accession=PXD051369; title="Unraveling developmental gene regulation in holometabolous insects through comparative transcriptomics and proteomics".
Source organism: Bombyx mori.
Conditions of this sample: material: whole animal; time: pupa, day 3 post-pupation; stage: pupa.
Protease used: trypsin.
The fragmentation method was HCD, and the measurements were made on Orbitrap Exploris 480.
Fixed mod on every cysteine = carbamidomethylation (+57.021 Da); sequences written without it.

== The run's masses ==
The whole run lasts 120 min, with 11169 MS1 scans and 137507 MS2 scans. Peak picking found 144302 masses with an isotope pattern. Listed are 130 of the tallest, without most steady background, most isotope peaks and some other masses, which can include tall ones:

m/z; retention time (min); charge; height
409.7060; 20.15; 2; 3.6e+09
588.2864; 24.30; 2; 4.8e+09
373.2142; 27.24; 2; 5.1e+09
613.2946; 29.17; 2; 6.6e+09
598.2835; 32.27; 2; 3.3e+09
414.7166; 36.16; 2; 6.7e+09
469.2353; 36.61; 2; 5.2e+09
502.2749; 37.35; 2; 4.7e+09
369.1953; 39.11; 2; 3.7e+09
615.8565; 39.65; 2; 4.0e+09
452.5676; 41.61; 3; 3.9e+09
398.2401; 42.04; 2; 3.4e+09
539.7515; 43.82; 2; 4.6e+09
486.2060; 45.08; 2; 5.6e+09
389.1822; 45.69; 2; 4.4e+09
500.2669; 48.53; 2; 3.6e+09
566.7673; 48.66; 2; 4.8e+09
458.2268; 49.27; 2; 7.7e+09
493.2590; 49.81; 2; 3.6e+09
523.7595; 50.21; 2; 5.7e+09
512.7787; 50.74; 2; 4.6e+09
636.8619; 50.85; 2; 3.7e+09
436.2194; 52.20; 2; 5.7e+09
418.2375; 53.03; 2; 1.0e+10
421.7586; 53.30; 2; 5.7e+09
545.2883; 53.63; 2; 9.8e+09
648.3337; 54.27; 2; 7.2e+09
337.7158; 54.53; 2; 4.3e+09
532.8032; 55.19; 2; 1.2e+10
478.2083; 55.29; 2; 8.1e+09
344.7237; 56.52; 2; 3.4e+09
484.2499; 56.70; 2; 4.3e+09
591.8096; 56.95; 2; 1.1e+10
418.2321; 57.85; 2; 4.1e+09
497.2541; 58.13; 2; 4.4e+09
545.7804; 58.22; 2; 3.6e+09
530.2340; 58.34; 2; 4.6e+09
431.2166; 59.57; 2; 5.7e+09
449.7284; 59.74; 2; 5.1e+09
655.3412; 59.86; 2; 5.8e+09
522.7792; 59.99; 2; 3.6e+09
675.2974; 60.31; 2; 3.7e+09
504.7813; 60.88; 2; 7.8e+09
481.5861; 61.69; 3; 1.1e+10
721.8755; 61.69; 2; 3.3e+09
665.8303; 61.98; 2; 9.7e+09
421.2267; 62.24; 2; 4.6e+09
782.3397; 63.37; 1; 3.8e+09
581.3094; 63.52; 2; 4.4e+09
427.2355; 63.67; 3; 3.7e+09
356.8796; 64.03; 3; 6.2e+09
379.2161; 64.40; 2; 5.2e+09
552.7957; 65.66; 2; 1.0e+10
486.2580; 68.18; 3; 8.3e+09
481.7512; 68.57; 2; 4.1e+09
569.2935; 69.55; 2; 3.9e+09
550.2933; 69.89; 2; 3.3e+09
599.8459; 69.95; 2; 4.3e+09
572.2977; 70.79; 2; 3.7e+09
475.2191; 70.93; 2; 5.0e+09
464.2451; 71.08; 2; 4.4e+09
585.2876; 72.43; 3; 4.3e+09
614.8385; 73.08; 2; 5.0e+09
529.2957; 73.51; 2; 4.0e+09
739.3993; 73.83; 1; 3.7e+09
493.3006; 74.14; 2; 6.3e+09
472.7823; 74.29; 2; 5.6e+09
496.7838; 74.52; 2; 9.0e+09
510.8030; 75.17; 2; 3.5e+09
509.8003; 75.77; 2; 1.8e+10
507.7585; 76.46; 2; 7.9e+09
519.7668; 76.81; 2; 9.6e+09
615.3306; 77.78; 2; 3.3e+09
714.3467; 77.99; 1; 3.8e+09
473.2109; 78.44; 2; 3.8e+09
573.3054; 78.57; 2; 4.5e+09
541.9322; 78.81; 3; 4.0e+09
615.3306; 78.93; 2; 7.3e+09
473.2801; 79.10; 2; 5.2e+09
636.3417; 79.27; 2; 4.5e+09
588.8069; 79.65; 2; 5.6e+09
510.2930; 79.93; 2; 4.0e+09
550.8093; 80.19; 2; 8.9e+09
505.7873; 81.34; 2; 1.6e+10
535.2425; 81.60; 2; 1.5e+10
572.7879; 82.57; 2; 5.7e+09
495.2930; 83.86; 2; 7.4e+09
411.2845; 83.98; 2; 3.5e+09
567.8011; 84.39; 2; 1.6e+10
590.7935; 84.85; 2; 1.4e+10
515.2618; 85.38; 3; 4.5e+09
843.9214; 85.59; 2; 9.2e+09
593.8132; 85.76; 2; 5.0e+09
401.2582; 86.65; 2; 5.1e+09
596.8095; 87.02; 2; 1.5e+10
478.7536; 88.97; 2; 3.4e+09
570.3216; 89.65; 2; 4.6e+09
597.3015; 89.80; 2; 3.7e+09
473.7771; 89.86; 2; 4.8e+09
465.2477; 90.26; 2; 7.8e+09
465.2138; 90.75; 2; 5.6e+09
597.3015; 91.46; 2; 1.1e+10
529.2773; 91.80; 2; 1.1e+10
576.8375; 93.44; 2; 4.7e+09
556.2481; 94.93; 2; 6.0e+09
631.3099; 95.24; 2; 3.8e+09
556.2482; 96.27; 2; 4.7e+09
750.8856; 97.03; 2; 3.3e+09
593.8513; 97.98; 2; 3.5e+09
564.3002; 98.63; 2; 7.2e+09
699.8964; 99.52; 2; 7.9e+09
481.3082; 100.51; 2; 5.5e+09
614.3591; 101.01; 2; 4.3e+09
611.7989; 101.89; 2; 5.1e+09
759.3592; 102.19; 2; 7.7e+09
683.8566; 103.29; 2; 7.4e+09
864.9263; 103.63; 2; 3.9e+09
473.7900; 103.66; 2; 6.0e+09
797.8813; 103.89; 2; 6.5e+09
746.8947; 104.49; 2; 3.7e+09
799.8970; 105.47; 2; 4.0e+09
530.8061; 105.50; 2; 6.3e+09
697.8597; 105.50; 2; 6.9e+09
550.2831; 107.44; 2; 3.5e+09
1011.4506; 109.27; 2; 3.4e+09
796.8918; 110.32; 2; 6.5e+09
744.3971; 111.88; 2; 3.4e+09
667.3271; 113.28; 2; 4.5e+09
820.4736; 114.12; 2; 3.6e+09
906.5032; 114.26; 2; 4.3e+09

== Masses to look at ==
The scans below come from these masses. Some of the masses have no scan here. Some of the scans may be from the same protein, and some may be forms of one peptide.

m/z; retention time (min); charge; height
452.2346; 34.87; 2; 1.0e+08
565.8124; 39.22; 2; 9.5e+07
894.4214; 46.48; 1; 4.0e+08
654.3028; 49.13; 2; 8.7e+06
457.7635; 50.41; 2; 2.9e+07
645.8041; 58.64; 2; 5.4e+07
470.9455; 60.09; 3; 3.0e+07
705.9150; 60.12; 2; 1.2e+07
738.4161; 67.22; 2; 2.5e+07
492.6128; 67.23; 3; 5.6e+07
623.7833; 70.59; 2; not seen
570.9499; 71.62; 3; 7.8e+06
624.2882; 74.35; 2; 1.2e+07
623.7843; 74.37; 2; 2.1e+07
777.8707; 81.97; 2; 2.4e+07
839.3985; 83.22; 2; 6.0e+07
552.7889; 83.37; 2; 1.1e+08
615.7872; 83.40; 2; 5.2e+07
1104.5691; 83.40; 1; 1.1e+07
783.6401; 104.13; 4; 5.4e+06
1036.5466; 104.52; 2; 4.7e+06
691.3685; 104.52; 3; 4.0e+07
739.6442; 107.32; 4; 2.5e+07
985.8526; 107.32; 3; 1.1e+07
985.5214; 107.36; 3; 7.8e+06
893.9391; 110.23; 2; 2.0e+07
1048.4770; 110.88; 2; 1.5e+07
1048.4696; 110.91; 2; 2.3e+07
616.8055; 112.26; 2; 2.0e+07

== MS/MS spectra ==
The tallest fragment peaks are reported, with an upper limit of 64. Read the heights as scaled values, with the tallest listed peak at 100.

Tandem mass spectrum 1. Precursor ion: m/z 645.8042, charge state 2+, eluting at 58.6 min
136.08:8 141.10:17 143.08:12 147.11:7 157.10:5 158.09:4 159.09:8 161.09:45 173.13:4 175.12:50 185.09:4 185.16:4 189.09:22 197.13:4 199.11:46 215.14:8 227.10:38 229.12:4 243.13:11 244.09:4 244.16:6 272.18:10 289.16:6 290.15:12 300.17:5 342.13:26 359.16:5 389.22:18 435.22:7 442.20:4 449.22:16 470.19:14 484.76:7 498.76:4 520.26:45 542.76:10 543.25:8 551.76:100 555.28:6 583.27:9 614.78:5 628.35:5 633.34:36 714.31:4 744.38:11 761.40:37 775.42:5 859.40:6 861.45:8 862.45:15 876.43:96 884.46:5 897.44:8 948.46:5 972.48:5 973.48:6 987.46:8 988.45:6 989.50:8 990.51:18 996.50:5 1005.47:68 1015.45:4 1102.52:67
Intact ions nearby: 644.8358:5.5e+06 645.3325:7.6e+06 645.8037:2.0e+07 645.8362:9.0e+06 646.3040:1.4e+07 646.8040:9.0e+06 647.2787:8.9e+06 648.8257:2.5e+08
Assignment: TSPEDQLMVDR, probability 99%
Protein: Carboxylic ester hydrolase (100144572, B1Q137)
Identified fragments:
175.12	y1
290.15	y2
389.22	y3
520.26	y4
633.34	y5
761.40	y6
876.43	y7
1005.47	y8
1102.52	y9
551.76	y9^2
189.09	b2
158.09	y1-NH3
744.38	y6-NH3
859.40	y7-NH3
987.46	y8-H2O
988.45	y8-NH3
542.76	y9-H2O^2
543.25	y9-NH3^2
161.09	a2
157.10	int. SP-CO
185.09	int. SP
199.11	int. PE-CO
227.10	int. PE
244.09	int. DQ
342.13	int. PED
470.19	int. PEDQ
583.27	int. PEDQL
714.31	int. PEDQLM

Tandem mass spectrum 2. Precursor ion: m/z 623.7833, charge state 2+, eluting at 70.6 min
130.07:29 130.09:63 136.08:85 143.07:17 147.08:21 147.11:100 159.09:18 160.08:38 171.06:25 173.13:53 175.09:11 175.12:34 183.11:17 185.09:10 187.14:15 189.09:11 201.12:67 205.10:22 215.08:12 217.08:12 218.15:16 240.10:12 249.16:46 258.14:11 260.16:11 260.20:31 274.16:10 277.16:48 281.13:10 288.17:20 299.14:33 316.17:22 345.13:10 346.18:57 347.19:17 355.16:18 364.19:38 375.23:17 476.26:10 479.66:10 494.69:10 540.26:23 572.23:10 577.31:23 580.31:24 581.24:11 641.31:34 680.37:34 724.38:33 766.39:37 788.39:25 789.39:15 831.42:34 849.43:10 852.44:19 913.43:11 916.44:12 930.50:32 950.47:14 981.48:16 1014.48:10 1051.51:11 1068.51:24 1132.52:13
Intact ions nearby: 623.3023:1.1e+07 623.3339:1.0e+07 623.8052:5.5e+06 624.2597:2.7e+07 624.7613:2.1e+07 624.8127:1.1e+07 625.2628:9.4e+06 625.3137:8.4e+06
Assignment: MTTM[Oxidation]WTNFAK, probability 99%
Protein: Carboxylic ester hydrolase (100144572, B1Q137)
Identified fragments:
147.11	y1
218.15	y2
580.31	y5
766.39	y6
913.43	y7
1014.48	y8
130.09	y1-NH3
201.12	y2-NH3
849.43	y7-CH4SO
950.47	y8-CH4SO
215.08	b2-H2O
205.10	a2
159.09	W immonium

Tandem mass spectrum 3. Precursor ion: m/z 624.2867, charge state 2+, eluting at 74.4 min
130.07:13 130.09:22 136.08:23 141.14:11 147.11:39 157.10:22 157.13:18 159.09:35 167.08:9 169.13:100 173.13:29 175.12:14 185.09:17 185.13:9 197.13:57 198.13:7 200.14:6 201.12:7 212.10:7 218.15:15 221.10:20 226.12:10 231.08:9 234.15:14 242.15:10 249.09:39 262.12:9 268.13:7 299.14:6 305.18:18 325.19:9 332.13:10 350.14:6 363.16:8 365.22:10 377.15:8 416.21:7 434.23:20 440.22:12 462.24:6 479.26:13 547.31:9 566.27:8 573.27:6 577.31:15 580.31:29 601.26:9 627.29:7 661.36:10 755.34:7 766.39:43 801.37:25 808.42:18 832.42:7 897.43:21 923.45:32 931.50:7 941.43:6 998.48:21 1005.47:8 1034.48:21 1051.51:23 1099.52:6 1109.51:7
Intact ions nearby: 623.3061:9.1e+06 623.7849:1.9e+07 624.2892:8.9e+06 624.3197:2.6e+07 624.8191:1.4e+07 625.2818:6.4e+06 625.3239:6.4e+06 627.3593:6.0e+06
Assignment: M[Oxidation]TTMWTNFAK as its M+1 isotope, probability 99%
Protein: Carboxylic ester hydrolase (100144572, B1Q137)
Identified fragments:
147.11	y1
218.15	y2
365.22	y3
479.26	y4
580.31	y5
766.39	y6
897.43	y7
998.48	y8
1099.52	y9
249.09	b2
350.14	b3
130.09	y1-NH3
200.14	y2-H2O
201.12	y2-NH3
462.24	y4-NH3
440.22	y7-H2O^2
185.09	b2-CH4SO
231.08	b2-H2O
332.13	b3-H2O
221.10	a2
363.16	int. TNF
159.09	W immonium

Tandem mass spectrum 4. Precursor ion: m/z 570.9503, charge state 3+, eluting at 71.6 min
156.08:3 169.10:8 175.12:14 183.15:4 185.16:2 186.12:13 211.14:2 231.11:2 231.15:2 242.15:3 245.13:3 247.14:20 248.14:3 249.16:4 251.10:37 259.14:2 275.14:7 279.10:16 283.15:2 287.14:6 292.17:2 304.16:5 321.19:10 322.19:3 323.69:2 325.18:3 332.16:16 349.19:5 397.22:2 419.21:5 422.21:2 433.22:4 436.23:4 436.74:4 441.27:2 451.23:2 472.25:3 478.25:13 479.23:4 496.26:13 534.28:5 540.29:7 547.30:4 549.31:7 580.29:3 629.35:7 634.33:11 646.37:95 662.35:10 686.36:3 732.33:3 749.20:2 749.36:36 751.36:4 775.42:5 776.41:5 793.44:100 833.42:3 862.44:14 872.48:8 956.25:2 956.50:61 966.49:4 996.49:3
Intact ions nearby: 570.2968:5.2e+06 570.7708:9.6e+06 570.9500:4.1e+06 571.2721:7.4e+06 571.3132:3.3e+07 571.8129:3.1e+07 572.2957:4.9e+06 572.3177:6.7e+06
Assignment: QFYIGDDPITEEKR, probability 65%
Protein: Carboxylic ester hydrolase (100144572, B1Q137), if the peptide is right
Identified fragments:
175.12	y1
662.35	y5
775.42	y6
872.48	y7
436.74	y7^2
580.29	y10^2
248.14	a2

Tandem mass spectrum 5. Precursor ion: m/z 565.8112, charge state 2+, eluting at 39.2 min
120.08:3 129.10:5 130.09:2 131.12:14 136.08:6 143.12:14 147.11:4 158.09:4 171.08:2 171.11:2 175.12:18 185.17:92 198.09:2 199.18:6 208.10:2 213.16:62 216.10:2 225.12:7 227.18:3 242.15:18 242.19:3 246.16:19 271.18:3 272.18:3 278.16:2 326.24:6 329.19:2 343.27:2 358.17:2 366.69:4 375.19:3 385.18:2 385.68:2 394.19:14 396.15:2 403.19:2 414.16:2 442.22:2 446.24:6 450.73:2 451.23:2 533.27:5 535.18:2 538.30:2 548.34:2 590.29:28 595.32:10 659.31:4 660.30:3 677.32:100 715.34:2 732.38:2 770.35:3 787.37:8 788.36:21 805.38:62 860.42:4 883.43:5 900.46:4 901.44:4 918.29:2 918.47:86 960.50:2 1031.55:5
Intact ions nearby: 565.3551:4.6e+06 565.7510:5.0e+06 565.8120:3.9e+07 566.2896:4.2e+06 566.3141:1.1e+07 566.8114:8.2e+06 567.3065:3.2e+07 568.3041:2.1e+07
Assignment: VILQSGSAEAR, probability 99%
Protein: Carboxylic ester hydrolase (100144572, B1Q137)
Identified fragments:
175.12	y1
246.16	y2
446.24	y4
533.27	y5
590.29	y6
677.32	y7
805.38	y8
403.19	y8^2
918.47	y9
1031.55	y10
213.16	b2
326.24	b3
158.09	y1-NH3
358.17	y3-NH3
659.31	y7-H2O
660.30	y7-NH3
787.37	y8-H2O
788.36	y8-NH3
394.19	y8-H2O^2
900.46	y9-H2O
901.44	y9-NH3
450.73	y9-H2O^2
451.23	y9-NH3^2
185.17	a2
198.09	int. QS-H2O
199.18	int. IL-CO
216.10	int. QS
227.18	int. IL
242.15	int. LQ

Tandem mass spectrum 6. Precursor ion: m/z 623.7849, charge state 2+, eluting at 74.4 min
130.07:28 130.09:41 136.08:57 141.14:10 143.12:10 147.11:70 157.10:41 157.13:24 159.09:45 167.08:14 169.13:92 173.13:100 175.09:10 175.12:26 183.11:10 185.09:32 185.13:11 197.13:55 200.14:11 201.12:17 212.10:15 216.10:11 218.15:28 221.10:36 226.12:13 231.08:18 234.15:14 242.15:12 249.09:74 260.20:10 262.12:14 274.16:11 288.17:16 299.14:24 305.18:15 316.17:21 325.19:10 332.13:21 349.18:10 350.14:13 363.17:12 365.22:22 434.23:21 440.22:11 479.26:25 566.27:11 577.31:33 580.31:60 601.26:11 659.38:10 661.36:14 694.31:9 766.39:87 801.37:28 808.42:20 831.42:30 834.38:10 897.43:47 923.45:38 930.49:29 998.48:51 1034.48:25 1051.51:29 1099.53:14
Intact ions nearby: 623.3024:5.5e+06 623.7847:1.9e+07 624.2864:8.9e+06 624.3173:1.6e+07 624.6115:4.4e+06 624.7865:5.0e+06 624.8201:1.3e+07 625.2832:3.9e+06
The same precursor as scan 2, but 4 min later. A modification may sit on another residue here, which would move the fragments between the two sites. Shared peaks include scan 2's y1, y2, y5 and y6.
Assignment: M[Oxidation]TTMWTNFAK, probability 99%
Protein: Carboxylic ester hydrolase (100144572, B1Q137)
Identified fragments:
147.11	y1
218.15	y2
365.22	y3
479.26	y4
580.31	y5
766.39	y6
897.43	y7
998.48	y8
1099.53	y9
249.09	b2
350.14	b3
130.09	y1-NH3
200.14	y2-H2O
201.12	y2-NH3
440.22	y7-H2O^2
185.09	b2-CH4SO
231.08	b2-H2O
332.13	b3-H2O
221.10	a2
363.17	int. TNF
159.09	W immonium

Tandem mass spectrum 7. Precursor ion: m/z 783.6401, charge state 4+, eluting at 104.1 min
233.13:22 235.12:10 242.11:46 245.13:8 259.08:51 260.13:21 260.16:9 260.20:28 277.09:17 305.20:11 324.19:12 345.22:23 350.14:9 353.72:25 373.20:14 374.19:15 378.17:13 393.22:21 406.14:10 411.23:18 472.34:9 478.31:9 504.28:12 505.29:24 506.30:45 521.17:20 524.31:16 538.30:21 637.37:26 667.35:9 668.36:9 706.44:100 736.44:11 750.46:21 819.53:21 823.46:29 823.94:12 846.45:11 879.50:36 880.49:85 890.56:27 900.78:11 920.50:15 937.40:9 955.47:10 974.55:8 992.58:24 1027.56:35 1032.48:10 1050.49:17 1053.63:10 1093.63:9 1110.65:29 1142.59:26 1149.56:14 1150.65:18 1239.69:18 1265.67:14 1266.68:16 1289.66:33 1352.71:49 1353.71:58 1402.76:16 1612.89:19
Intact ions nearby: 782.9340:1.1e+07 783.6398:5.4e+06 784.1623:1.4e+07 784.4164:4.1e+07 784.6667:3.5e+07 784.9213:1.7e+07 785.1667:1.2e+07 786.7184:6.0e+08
Assignment: LGPYGFMCLDHPEVAGNQGLKDQLMALR as its M+1 isotope, probability 60%
Protein: Carboxylic ester hydrolase (100144572, B1Q137), if the peptide is right
Identified fragments:
846.45	y7
974.55	y8
920.50	y17^2
900.78	y24^3

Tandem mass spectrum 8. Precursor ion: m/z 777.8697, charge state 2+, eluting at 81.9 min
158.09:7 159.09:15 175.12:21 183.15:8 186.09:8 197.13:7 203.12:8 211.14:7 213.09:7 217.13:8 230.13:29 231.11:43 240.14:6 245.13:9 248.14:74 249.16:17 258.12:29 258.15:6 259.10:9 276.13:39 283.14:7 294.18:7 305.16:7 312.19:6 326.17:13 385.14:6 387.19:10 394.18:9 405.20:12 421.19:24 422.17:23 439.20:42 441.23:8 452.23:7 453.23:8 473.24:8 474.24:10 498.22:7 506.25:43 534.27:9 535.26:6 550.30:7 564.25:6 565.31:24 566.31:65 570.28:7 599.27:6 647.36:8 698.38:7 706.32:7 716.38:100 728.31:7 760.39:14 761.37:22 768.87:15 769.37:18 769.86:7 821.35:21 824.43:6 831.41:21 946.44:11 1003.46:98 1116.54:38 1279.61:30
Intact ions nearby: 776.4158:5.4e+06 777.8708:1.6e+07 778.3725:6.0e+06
Assignment: QFYIGDDPITEEK, probability 99%
Protein: Carboxylic ester hydrolase (100144572, B1Q137)
Identified fragments:
405.20	y3
506.25	y4
716.38	y6
831.41	y7
946.44	y8
1003.46	y9
1116.54	y10
439.20	b3
698.38	y6-H2O
421.19	b3-H2O
422.17	b3-NH3
534.27	b4-H2O
535.26	b4-NH3
706.32	b6-H2O
821.35	b7-H2O
248.14	a2
768.87	prec-H2O^2
183.15	int. PI-CO
211.14	int. PI
213.09	int. DP
294.18	int. PIT-H2O
312.19	int. PIT
326.17	int. DPI
385.14	int. GDDP
570.28	int. PITEE
769.37	prec-H2O^2+i

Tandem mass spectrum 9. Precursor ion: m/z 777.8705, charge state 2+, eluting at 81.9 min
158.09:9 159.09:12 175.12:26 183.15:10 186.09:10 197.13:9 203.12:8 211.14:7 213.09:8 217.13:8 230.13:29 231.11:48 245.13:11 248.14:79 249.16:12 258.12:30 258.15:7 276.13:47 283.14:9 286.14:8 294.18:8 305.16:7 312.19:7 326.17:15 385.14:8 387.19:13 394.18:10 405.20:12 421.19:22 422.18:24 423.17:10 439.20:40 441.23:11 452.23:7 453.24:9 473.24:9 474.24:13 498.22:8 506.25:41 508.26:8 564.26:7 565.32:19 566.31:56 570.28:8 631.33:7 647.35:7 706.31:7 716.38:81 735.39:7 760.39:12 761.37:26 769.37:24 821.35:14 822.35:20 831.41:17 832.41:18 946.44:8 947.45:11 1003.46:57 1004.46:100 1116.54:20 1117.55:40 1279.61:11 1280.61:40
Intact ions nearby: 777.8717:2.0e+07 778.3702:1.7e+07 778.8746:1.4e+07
Same precursor as scan 8 and at about the same time. Recurring here: scan 8's b3, y3, y4, y6, y7, y8, y9 and y10.
Assignment: QFYIGDDPITEEK, probability 99%
Protein: Carboxylic ester hydrolase (100144572, B1Q137)
Identified fragments:
405.20	y3
506.25	y4
716.38	y6
831.41	y7
946.44	y8
1003.46	y9
1116.54	y10
1279.61	y11
439.20	b3
387.19	y3-H2O
421.19	b3-H2O
821.35	b7-H2O
248.14	a2
183.15	int. PI-CO
211.14	int. PI
213.09	int. DP
286.14	int. IGD
294.18	int. PIT-H2O
312.19	int. PIT
326.17	int. DPI
385.14	int. GDDP
570.28	int. PITEE
832.41	y7+i

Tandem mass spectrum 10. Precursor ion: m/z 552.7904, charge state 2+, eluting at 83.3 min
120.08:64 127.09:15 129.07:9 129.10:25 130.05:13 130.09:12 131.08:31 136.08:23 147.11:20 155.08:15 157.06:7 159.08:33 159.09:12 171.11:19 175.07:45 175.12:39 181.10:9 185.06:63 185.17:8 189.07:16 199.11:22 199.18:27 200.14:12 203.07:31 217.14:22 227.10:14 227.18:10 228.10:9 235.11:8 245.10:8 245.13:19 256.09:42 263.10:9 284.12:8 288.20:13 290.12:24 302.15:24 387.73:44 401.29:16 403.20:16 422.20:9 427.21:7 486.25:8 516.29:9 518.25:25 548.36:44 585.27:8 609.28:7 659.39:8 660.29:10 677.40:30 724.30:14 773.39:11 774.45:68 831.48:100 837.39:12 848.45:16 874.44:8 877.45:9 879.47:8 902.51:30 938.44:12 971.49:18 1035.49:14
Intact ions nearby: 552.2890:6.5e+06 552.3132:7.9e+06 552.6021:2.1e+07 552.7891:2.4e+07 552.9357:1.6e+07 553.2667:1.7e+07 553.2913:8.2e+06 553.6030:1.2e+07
Assignment: DSAGPEFLIR, probability 99%
Protein: Carboxylic ester hydrolase (100144572, B1Q137)
Identified fragments:
175.12	y1
288.20	y2
401.29	y3
548.36	y4
677.40	y5
774.45	y6
387.73	y6^2
831.48	y7
902.51	y8
203.07	b2
659.39	y5-H2O
185.06	b2-H2O
256.09	b3-H2O
175.07	a2
127.09	int. GP-CO
129.07	int. AG
131.08	int. SA-CO
155.08	int. GP
159.08	int. SA
199.11	int. PE-CO
199.18	int. LI-CO
227.10	int. PE
227.18	int. LI
284.12	int. GPE
120.08	F immonium

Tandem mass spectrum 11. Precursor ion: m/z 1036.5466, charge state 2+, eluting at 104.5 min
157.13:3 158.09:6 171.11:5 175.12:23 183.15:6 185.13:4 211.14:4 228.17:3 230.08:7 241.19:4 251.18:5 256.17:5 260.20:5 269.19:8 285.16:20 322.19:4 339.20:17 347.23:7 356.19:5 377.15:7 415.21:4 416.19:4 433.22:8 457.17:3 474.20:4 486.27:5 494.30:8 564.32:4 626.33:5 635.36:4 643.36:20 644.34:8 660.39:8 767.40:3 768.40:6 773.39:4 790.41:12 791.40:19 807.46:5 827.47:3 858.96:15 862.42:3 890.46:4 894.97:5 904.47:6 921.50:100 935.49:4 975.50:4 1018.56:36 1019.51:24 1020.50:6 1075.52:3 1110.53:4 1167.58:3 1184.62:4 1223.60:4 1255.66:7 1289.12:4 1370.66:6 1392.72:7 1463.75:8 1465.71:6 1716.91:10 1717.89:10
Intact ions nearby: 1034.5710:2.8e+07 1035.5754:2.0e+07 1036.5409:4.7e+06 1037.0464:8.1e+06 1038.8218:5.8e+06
Assignment: GINAPGVAHADELGYIFSIK, probability 99%
Protein: Carboxylic ester hydrolase (100144572, B1Q137)
Identified fragments:
260.20	y2
347.23	y3
494.30	y4
827.47	y7
1184.62	y10
1255.66	y11
1392.72	y12
1463.75	y13
1716.91	y16
858.96	y16^2
171.11	b2
285.16	b3
356.19	b4
1465.71	b15

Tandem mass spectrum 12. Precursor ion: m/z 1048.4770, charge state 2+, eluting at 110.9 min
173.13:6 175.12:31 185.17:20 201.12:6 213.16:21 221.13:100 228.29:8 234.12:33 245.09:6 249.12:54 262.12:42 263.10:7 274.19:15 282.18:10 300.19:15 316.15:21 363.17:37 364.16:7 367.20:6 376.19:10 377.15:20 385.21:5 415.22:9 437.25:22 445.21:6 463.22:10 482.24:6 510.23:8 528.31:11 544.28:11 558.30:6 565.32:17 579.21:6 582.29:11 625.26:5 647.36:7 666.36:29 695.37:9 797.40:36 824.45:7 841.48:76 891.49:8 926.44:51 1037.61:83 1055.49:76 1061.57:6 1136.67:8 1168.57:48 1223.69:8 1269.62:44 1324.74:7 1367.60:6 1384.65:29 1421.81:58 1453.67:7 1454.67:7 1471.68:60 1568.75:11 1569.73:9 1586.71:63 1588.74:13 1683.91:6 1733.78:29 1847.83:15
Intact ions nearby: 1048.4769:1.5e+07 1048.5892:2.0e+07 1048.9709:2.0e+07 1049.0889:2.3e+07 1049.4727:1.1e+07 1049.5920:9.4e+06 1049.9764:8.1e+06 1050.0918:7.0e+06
Assignment: TFNFDSDTLEEMTQYVR, probability 90%
Protein: Carboxylic ester hydrolase (100144572, B1Q137)
Identified fragments:
175.12	y1
274.19	y2
437.25	y3
666.36	y5
797.40	y6
926.44	y7
1055.49	y8
1168.57	y9
1269.62	y10
1384.65	y11
1471.68	y12
1586.71	y13
1733.78	y14
1847.83	y15
249.12	b2
363.17	b3
510.23	b4
625.26	b5
1367.60	y11-NH3
1453.67	y12-H2O
221.13	a2
482.24	a4
234.12	int. FN-CO
262.12	int. FN
263.10	int. FD
377.15	int. NFD
1454.67	y12-H2O+i
Likely interfering peptide: IVSLDFPTSVPVPQENLIK (2+), giving b2 213.16, b3 300.19, b5 528.31, y7 841.48, y10 1136.67, y12 1324.74, y13 1421.81, y15 1683.91

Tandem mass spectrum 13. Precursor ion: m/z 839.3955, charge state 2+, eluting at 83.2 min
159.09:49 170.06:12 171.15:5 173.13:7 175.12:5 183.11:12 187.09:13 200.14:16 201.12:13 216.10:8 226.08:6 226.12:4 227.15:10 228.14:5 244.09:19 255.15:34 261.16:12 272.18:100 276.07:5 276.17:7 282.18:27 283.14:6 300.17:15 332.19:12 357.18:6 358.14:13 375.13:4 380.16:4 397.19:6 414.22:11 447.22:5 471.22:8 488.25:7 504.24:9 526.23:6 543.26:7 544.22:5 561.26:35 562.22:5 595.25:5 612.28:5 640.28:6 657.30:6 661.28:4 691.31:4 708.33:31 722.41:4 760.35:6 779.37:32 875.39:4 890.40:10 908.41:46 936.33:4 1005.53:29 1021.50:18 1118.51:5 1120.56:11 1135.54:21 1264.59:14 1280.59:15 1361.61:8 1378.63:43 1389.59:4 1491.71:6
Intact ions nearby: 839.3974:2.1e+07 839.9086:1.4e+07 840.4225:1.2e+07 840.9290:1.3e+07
Assignment: WINENIEAFGGDANK, probability 99%
Protein: Carboxylic ester hydrolase (100144572, B1Q137)
Identified fragments:
261.16	y2
332.19	y3
447.22	y4
504.24	y5
561.26	y6
708.33	y7
779.37	y8
908.41	y9
1021.50	y10
1135.54	y11
1264.59	y12
1378.63	y13
1491.71	y14
414.22	b3
543.26	b4
657.30	b5
691.31	y7-NH3
890.40	y9-H2O
1118.51	y11-NH3
1361.61	y13-NH3
397.19	b3-NH3
526.23	b4-NH3
640.28	b5-NH3
272.18	a2
216.10	int. NE-CO
226.08	int. NE-H2O
228.14	int. IN
244.09	int. NE
357.18	int. INE
358.14	int. NEN
471.22	int. INEN
159.09	W immonium

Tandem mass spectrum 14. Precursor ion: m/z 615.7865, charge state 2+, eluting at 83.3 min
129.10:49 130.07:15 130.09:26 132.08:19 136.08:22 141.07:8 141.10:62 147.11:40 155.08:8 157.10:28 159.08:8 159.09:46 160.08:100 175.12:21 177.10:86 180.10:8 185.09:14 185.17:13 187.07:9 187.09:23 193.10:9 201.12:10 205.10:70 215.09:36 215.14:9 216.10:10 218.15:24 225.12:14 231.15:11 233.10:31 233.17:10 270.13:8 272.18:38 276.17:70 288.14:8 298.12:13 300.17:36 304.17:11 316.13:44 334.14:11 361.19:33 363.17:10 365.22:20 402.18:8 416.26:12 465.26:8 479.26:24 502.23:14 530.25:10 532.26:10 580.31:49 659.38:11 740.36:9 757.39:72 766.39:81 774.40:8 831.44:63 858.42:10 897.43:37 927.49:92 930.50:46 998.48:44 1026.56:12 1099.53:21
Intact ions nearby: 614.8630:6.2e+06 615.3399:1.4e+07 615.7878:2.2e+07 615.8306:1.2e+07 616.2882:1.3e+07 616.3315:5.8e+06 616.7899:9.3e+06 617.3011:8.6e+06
Against scan 2, the neutral mass is about 15.99 Da lighter. Recurring here: scan 2's y1, y2, y5 and y6. Moved by the same mass: that scan's y7 to 897.43, y8 to 998.48.
Assignment: MTTMWTNFAK, probability 99%
Protein: Carboxylic ester hydrolase (100144572, B1Q137)
Identified fragments:
147.11	y1
218.15	y2
365.22	y3
479.26	y4
580.31	y5
766.39	y6
897.43	y7
998.48	y8
1099.53	y9
233.10	b2
334.14	b3
129.10	y1-H2O
130.09	y1-NH3
201.12	y2-NH3
215.09	b2-H2O
316.13	b3-H2O
205.10	a2
363.17	int. TNF
402.18	int. WTN
159.09	W immonium

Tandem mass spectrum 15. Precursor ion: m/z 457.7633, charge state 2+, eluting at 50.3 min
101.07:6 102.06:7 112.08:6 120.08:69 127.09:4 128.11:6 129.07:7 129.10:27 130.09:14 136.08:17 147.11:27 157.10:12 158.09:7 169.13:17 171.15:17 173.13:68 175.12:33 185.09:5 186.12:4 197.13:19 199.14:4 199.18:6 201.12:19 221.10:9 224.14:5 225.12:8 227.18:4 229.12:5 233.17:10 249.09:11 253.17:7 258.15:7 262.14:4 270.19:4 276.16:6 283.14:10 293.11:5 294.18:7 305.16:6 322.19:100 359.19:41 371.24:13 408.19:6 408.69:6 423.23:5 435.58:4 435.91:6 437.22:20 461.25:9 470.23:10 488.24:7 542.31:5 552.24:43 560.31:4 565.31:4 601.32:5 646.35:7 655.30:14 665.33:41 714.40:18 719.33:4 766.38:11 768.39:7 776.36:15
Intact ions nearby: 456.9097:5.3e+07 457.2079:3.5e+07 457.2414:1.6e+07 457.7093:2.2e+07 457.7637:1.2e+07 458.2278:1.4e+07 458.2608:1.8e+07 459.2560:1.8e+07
Assignment: TVLIEPDK, probability 99%
Protein: Carboxylic ester hydrolase (100144572, B1Q137)
Identified fragments:
147.11	y1
262.14	y2
359.19	y3
488.24	y4
601.32	y5
714.40	y6
201.12	b2
129.10	y1-H2O
130.09	y1-NH3
470.23	y4-H2O
173.13	a2
102.06	E immonium

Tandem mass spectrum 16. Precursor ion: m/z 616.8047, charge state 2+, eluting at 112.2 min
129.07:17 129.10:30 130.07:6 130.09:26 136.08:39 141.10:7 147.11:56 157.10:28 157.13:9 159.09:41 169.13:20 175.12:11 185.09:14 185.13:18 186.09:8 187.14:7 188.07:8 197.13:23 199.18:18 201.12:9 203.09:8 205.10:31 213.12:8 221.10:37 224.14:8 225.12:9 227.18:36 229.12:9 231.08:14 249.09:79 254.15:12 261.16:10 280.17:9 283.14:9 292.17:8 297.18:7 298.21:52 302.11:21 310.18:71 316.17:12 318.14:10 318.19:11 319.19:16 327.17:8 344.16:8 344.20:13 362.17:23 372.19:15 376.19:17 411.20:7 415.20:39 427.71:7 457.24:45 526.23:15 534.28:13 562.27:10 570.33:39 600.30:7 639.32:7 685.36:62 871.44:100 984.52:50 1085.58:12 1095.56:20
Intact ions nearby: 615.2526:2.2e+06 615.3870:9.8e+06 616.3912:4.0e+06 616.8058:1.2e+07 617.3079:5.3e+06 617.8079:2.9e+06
Assignment: M[Oxidation]TLWDLFYK, probability 99%
Protein: Carboxylic ester hydrolase (100144572, B1Q137)
Identified fragments:
147.11	y1
310.18	y2
457.24	y3
570.33	y4
685.36	y5
871.44	y6
984.52	y7
249.09	b2
362.17	b3
129.10	y1-H2O
130.09	y1-NH3
292.17	y2-H2O
427.71	y6-NH3^2
185.09	b2-CH4SO
231.08	b2-H2O
221.10	a2
201.12	int. DL-CO
229.12	int. DL
261.16	int. LF
302.11	int. WD
376.19	int. DLF
415.20	int. LWD
562.27	int. WDLF
136.08	Y immonium
159.09	W immonium

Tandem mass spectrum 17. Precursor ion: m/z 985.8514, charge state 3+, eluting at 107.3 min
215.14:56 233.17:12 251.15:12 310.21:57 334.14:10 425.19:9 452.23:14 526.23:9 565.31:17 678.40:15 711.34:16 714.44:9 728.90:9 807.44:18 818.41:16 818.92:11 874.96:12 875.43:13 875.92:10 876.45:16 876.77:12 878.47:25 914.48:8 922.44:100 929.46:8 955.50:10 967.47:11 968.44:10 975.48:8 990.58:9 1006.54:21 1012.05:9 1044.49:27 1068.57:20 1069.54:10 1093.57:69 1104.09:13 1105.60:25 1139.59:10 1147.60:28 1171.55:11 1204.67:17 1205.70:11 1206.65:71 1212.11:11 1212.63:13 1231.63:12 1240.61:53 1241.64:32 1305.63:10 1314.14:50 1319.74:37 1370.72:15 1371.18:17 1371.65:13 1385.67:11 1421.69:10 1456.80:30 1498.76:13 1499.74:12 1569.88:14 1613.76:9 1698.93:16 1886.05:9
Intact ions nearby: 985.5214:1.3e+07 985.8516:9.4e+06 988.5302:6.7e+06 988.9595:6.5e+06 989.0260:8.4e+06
Assignment: ITIFGESAGGHSVELHLLSQAEILYNR as its M+1 isotope, probability 99%
Protein: Carboxylic ester hydrolase (100144572, B1Q137)
Identified fragments:
452.23	y3
565.31	y4
678.40	y5
807.44	y6
878.47	y7
1006.54	y8
1093.57	y9
1206.65	y10
1319.74	y11
1456.80	y12
728.90	y12^2
1569.88	y13
1698.93	y14
1068.57	y19^2
1104.09	y20^2
1147.60	y21^2
1370.72	y25^2
215.14	b2
876.45	b9
1385.67	b14
1498.76	b15
818.41	b16^2
874.96	b17^2
1231.63	y23-H2O^2
310.21	b3-H2O
251.15	int. LH
334.14	int. FGE

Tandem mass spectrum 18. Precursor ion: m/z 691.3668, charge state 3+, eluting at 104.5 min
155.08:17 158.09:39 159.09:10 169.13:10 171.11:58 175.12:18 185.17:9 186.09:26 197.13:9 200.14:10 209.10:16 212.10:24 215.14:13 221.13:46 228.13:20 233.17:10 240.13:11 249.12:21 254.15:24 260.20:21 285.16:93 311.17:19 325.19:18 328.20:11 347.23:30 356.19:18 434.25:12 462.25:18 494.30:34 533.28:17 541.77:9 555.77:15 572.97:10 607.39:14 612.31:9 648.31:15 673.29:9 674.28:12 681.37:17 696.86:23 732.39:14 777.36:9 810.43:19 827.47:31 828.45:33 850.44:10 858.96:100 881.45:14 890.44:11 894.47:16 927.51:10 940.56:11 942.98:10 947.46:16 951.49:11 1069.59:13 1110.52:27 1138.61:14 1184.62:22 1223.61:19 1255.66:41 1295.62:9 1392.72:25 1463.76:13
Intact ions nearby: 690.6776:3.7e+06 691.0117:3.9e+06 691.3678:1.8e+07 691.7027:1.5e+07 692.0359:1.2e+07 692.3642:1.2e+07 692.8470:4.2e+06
Same neutral mass as scan 11, at another charge and at about the same time. Recurring here: scan 11's y3, y4, y7, y10, y11, y12, y13 and y16^2.
Assignment: GINAPGVAHADELGYIFSIK, probability 99%
Protein: Carboxylic ester hydrolase (100144572, B1Q137)
Identified fragments:
260.20	y2
347.23	y3
494.30	y4
607.39	y5
827.47	y7
940.56	y8
1069.59	y9
1184.62	y10
1255.66	y11
1392.72	y12
696.86	y12^2
1463.76	y13
732.39	y13^2
810.43	y15^2
858.96	y16^2
894.47	y17^2
951.49	y18^2
171.11	b2
285.16	b3
356.19	b4
850.44	y16-NH3^2
942.98	y18-NH3^2
328.20	a4
155.08	int. PG
158.09	int. NA-CO
186.09	int. NA
200.14	int. IN-CO
209.10	int. AH
228.13	int. IN
254.15	int. PGV
325.19	int. APGV
462.25	int. PGVAH
533.28	int. PGVAHA

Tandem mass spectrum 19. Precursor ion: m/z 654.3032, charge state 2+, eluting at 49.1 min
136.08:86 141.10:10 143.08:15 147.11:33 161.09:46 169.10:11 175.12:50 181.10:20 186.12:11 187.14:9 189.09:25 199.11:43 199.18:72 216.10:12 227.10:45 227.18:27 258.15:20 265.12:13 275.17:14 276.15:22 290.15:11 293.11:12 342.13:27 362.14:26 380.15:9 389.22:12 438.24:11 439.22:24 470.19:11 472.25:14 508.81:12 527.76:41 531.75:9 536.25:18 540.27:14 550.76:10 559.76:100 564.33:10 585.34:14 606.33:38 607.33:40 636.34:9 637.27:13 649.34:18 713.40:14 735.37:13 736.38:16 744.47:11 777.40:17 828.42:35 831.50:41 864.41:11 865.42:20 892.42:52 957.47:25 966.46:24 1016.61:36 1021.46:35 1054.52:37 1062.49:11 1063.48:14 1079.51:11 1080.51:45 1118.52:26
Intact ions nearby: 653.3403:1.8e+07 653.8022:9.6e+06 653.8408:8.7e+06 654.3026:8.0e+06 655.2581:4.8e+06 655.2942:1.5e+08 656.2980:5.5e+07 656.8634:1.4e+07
Assignment: TSPEDQLM[Oxidation]VDR as its M+1 isotope, probability 99%
Protein: Carboxylic ester hydrolase (100144572, B1Q137)
Identified fragments:
175.12	y1
290.15	y2
389.22	y3
536.25	y4
649.34	y5
777.40	y6
892.42	y7
1021.46	y8
1118.52	y9
559.76	y9^2
189.09	b2
472.25	y4-CH4SO
585.34	y5-CH4SO
713.40	y6-CH4SO
828.42	y7-CH4SO
957.47	y8-CH4SO
1054.52	y9-CH4SO
527.76	y9-CH4SO^2
550.76	y9-H2O^2
161.09	a2
258.15	a3
342.13	int. PED
362.14	int. M[Oxidation]VD
470.19	int. PEDQ

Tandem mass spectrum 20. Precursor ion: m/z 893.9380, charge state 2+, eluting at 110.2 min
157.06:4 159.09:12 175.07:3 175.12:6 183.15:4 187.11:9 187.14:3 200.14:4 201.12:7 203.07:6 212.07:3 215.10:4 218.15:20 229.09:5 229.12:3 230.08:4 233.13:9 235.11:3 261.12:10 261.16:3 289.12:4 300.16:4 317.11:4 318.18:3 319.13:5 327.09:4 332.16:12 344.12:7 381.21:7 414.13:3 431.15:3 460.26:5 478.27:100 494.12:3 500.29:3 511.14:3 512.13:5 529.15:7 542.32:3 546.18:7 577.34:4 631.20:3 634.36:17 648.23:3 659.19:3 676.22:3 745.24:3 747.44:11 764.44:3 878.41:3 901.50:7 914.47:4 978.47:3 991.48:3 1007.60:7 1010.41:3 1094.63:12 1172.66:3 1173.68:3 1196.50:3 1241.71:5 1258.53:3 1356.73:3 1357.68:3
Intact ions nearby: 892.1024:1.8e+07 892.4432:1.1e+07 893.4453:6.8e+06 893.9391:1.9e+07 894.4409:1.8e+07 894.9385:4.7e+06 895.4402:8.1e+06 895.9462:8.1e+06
Assignment: SDNNDFSLFLGVPYAK, probability 99%
Protein: Carboxylic ester hydrolase (100144572, B1Q137)
Identified fragments:
218.15	y2
381.21	y3
478.27	y4
577.34	y5
634.36	y6
747.44	y7
1007.60	y9
1094.63	y10
1241.71	y11
1356.73	y12
203.07	b2
317.11	b3
431.15	b4
546.18	b5
200.14	y2-H2O
201.12	y2-NH3
460.26	y4-H2O
414.13	b4-NH3
529.15	b5-NH3
676.22	b6-NH3
175.07	a2
229.09	int. NN
230.08	int. DN
233.13	int. PY-CO
235.11	int. FS
261.12	int. PY
261.16	int. LF
318.18	int. FLG
332.16	int. PYA
344.12	int. DNN

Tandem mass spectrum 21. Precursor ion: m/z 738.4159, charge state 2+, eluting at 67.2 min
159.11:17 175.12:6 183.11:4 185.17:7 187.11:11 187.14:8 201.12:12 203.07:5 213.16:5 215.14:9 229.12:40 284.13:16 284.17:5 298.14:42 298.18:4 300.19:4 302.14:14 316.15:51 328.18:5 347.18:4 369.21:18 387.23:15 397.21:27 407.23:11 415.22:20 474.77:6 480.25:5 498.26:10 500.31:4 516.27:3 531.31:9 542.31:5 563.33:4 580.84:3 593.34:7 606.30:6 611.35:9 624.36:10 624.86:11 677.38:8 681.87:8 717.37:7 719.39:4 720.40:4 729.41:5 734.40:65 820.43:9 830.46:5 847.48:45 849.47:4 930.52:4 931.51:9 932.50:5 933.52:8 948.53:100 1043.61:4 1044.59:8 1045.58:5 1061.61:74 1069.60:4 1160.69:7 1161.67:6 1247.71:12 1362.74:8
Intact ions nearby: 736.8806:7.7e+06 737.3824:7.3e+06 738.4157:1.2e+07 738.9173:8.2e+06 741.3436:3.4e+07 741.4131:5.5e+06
Assignment: IDSVLTLGNRPYK, probability 99%
Protein: Carboxylic ester hydrolase (100144572, B1Q137)
Identified fragments:
407.23	y3
563.33	y4
677.38	y5
734.40	y6
847.48	y7
948.53	y8
474.77	y8^2
1061.61	y9
531.31	y9^2
1160.69	y10
580.84	y10^2
1247.71	y11
624.36	y11^2
1362.74	y12
681.87	y12^2
229.12	b2
316.15	b3
415.22	b4
1069.60	b10
717.37	y6-NH3
830.46	y7-NH3
930.52	y8-H2O
931.51	y8-NH3
1043.61	y9-H2O
1044.59	y9-NH3
298.14	b3-H2O
397.21	b4-H2O
611.35	b6-H2O
201.12	a2
387.23	a4
729.41	prec-H2O^2
159.11	int. SV-CO
185.17	int. VL-CO
187.11	int. SV
187.14	int. LT-CO
203.07	int. DS
213.16	int. VL
215.14	int. LT
284.13	int. DSV-H2O
300.19	int. SVL
302.14	int. DSV
328.18	int. GNR
624.86	y11^2+i

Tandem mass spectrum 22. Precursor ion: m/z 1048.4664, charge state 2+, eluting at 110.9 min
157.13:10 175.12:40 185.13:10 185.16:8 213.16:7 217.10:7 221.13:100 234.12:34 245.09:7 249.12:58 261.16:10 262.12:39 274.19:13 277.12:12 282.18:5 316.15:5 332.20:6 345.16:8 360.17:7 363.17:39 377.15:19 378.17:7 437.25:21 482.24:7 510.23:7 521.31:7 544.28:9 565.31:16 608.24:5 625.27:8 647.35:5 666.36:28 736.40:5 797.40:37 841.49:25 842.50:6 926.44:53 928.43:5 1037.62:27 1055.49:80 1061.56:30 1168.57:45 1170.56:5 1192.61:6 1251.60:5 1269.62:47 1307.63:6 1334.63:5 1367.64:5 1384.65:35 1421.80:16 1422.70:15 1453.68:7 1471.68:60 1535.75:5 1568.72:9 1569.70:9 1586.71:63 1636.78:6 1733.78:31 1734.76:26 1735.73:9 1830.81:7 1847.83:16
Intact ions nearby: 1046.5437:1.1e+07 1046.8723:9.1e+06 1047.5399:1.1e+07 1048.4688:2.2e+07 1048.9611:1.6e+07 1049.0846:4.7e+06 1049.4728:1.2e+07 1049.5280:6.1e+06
Same precursor as scan 12 and at about the same time. The peaks in common include scan 12's y8, y9, y10, y11, y12, y13, y14 and y15.
Assignment: TFNFDSDTLEEMTQYVR, probability 99%
Protein: Carboxylic ester hydrolase (100144572, B1Q137)
Identified fragments:
175.12	y1
274.19	y2
437.25	y3
565.31	y4
666.36	y5
797.40	y6
926.44	y7
1055.49	y8
1168.57	y9
1269.62	y10
1384.65	y11
1471.68	y12
1586.71	y13
1733.78	y14
1847.83	y15
249.12	b2
363.17	b3
510.23	b4
625.27	b5
1251.60	y10-H2O
1453.68	y12-H2O
1830.81	y15-NH3
345.16	b3-H2O
608.24	b5-NH3
221.13	a2
482.24	a4
234.12	int. FN-CO
262.12	int. FN
377.15	int. NFD

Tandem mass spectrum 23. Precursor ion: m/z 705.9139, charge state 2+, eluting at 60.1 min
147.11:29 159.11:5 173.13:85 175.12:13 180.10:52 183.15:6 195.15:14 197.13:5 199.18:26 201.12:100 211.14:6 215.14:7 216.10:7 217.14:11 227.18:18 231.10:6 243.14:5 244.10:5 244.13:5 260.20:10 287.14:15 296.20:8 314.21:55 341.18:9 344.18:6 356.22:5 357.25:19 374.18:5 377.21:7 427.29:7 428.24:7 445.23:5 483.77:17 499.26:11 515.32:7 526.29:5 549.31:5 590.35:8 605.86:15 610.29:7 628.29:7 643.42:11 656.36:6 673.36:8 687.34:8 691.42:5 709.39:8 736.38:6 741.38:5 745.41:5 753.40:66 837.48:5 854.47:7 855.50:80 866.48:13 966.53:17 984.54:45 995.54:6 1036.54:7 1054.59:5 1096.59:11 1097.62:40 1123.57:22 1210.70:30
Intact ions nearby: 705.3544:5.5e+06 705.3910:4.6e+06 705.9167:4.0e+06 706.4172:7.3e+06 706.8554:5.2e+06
Compared with scan 15, this peptide measures about 496.30 Da heavier. Shared peaks include scan 15's b2 and y1. Shifted by that mass: scan 15's y3 to 855.50 (y8 here), y4 to 984.54 (y9 here), y5 to 1097.62 (y10 here), y6 to 1210.70 (y11 here).
Assignment: TVLIEPDKSAPLK, probability 99%
Protein: Carboxylic ester hydrolase (100144572, B1Q137)
Identified fragments:
147.11	y1
260.20	y2
357.25	y3
515.32	y5
643.42	y6
855.50	y8
984.54	y9
1097.62	y10
549.31	y10^2
1210.70	y11
605.86	y11^2
201.12	b2
314.21	b3
427.29	b4
1054.59	b10
837.48	y8-H2O
296.20	b3-H2O
483.77	b9-NH3^2
173.13	a2
183.15	int. PL-CO
199.18	int. LI-CO
211.14	int. PL
215.14	int. IE-CO
227.18	int. LI
243.14	int. IE
244.13	int. DK
341.18	int. PDK
499.26	int. PDKSA

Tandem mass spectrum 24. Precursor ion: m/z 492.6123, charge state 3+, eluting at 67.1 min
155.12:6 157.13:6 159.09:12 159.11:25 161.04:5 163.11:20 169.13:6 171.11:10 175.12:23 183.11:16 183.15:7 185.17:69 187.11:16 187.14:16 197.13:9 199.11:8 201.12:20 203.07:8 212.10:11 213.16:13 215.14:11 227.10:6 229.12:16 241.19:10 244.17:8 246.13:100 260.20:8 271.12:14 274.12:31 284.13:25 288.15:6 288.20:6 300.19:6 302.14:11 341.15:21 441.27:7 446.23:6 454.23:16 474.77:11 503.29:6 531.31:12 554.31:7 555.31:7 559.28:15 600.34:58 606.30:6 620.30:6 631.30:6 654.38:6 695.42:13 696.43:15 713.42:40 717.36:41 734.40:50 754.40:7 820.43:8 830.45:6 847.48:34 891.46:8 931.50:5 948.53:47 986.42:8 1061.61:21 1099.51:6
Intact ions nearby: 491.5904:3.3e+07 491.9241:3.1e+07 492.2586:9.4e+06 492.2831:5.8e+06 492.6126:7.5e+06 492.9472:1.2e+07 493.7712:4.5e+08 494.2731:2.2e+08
Same neutral mass as scan 21, in a different charge state and at about the same time. Recurring here: scan 21's y6, y7, y8, y8^2, y9 and y9^2.
Assignment: IDSVLTLGNRPYK, probability 90%
Protein: Carboxylic ester hydrolase (100144572, B1Q137)
Identified fragments:
734.40	y6
847.48	y7
948.53	y8
474.77	y8^2
1061.61	y9
531.31	y9^2
830.45	y7-NH3
931.50	y8-NH3
201.12	a2
284.13	int. DSV-H2O
300.19	int. SVL
302.14	int. DSV

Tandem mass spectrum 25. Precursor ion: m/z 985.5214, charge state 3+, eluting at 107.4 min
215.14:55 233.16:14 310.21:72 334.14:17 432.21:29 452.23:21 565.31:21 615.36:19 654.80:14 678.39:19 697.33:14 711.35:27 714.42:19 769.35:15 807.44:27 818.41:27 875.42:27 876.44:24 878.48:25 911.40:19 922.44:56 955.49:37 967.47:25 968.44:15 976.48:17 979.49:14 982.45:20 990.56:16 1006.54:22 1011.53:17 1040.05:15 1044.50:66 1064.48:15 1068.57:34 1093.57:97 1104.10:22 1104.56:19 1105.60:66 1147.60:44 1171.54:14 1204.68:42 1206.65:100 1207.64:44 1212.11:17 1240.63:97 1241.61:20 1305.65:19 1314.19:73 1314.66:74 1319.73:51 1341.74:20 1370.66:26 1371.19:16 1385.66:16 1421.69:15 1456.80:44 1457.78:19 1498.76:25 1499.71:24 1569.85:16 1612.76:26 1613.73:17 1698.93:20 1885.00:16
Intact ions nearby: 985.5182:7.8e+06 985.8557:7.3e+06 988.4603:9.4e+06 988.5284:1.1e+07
Assignment: ITIFGESAGGHSVELHLLSQAEILYNR, probability 99%
Protein: Carboxylic ester hydrolase (100144572, B1Q137)
Identified fragments:
452.23	y3
565.31	y4
678.39	y5
807.44	y6
878.48	y7
1006.54	y8
1093.57	y9
1206.65	y10
1319.73	y11
1456.80	y12
1569.85	y13
1698.93	y14
1885.00	y16
1011.53	y17^2
1040.05	y18^2
1068.57	y19^2
1104.10	y20^2
1147.60	y21^2
1212.11	y22^2
1240.63	y23^2
1314.19	y24^2
215.14	b2
876.44	b9
1385.66	b14
1498.76	b15
818.41	b16^2
1305.65	y24-NH3^2
310.21	b3-H2O
334.14	int. FGE

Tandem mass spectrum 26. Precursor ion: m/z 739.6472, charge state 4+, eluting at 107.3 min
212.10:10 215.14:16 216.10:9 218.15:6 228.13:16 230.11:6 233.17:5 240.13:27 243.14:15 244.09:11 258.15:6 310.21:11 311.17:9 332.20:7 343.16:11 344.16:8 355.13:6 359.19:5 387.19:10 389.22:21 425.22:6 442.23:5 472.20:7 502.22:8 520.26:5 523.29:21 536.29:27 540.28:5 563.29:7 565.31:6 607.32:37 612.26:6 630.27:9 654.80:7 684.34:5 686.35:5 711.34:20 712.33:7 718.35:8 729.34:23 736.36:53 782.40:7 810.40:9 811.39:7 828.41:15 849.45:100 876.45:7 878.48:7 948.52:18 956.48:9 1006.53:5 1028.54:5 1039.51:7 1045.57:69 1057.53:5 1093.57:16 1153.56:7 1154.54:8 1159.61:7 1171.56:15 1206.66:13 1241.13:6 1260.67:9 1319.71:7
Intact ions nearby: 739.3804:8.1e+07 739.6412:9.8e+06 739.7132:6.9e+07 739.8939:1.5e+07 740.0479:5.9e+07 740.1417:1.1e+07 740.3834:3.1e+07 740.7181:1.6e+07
Assignment: ITIFGESAGGHSVELHLLSQAEILYNR as its M+1 isotope, probability 90%
Protein: Carboxylic ester hydrolase (100144572, B1Q137)
Identified fragments:
565.31	y4
878.48	y7
1006.53	y8
1093.57	y9
1206.66	y10
1319.71	y11
215.14	b2
876.45	b9
310.21	b3-H2O
684.34	b14-H2O^2

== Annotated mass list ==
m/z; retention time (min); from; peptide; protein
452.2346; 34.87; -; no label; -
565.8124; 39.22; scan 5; VILQSGSAEAR; Carboxylic ester hydrolase (B1Q137)
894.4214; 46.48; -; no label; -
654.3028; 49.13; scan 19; TSPEDQLM[Oxidation]VDR as its M+1 isotope; Carboxylic ester hydrolase (B1Q137)
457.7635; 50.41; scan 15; TVLIEPDK; Carboxylic ester hydrolase (B1Q137)
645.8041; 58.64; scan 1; TSPEDQLMVDR; Carboxylic ester hydrolase (B1Q137)
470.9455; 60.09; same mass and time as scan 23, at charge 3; TVLIEPDKSAPLK; Carboxylic ester hydrolase (B1Q137)
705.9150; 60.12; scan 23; TVLIEPDKSAPLK; Carboxylic ester hydrolase (B1Q137)
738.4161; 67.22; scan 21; IDSVLTLGNRPYK; Carboxylic ester hydrolase (B1Q137)
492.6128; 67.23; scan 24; IDSVLTLGNRPYK; Carboxylic ester hydrolase (B1Q137)
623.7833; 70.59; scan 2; MTTM[Oxidation]WTNFAK; Carboxylic ester hydrolase (B1Q137)
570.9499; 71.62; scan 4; QFYIGDDPITEEKR (uncertain); Carboxylic ester hydrolase (B1Q137), if the peptide is right
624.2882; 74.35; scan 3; M[Oxidation]TTMWTNFAK as its M+1 isotope; Carboxylic ester hydrolase (B1Q137)
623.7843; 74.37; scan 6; M[Oxidation]TTMWTNFAK; Carboxylic ester hydrolase (B1Q137)
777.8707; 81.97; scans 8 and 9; QFYIGDDPITEEK; Carboxylic ester hydrolase (B1Q137)
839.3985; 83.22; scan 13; WINENIEAFGGDANK; Carboxylic ester hydrolase (B1Q137)
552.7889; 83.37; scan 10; DSAGPEFLIR; Carboxylic ester hydrolase (B1Q137)
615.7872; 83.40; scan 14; MTTMWTNFAK; Carboxylic ester hydrolase (B1Q137)
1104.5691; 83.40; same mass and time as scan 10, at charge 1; DSAGPEFLIR; Carboxylic ester hydrolase (B1Q137)
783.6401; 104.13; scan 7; LGPYGFMCLDHPEVAGNQGLKDQLMALR as its M+1 isotope (uncertain); Carboxylic ester hydrolase (B1Q137), if the peptide is right
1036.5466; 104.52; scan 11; GINAPGVAHADELGYIFSIK; Carboxylic ester hydrolase (B1Q137)
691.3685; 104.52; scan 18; GINAPGVAHADELGYIFSIK; Carboxylic ester hydrolase (B1Q137)
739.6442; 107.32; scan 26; ITIFGESAGGHSVELHLLSQAEILYNR as its M+1 isotope; Carboxylic ester hydrolase (B1Q137)
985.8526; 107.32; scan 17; ITIFGESAGGHSVELHLLSQAEILYNR as its M+1 isotope; Carboxylic ester hydrolase (B1Q137)
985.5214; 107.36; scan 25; ITIFGESAGGHSVELHLLSQAEILYNR; Carboxylic ester hydrolase (B1Q137)
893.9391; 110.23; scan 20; SDNNDFSLFLGVPYAK; Carboxylic ester hydrolase (B1Q137)
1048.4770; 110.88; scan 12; TFNFDSDTLEEMTQYVR; Carboxylic ester hydrolase (B1Q137)
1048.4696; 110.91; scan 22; TFNFDSDTLEEMTQYVR; Carboxylic ester hydrolase (B1Q137)
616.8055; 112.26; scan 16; M[Oxidation]TLWDLFYK; Carboxylic ester hydrolase (B1Q137)

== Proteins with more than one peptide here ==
- Scans 1, 2, 3, 5, 6, 8, 9, 10, 11, 12, 13, 14, 15, 16, 17, 18, 19, 20, 21, 22, 23, 24, 25 and 26: 14 peptides of Carboxylic ester hydrolase (100144572, B1Q137). These scans cover residues 40-55, 133-142, 182-247, 351-380, 431-450, 456-476, 505-517 and 520-528 of its 545 residues. Scans 4 and 7 may belong here too.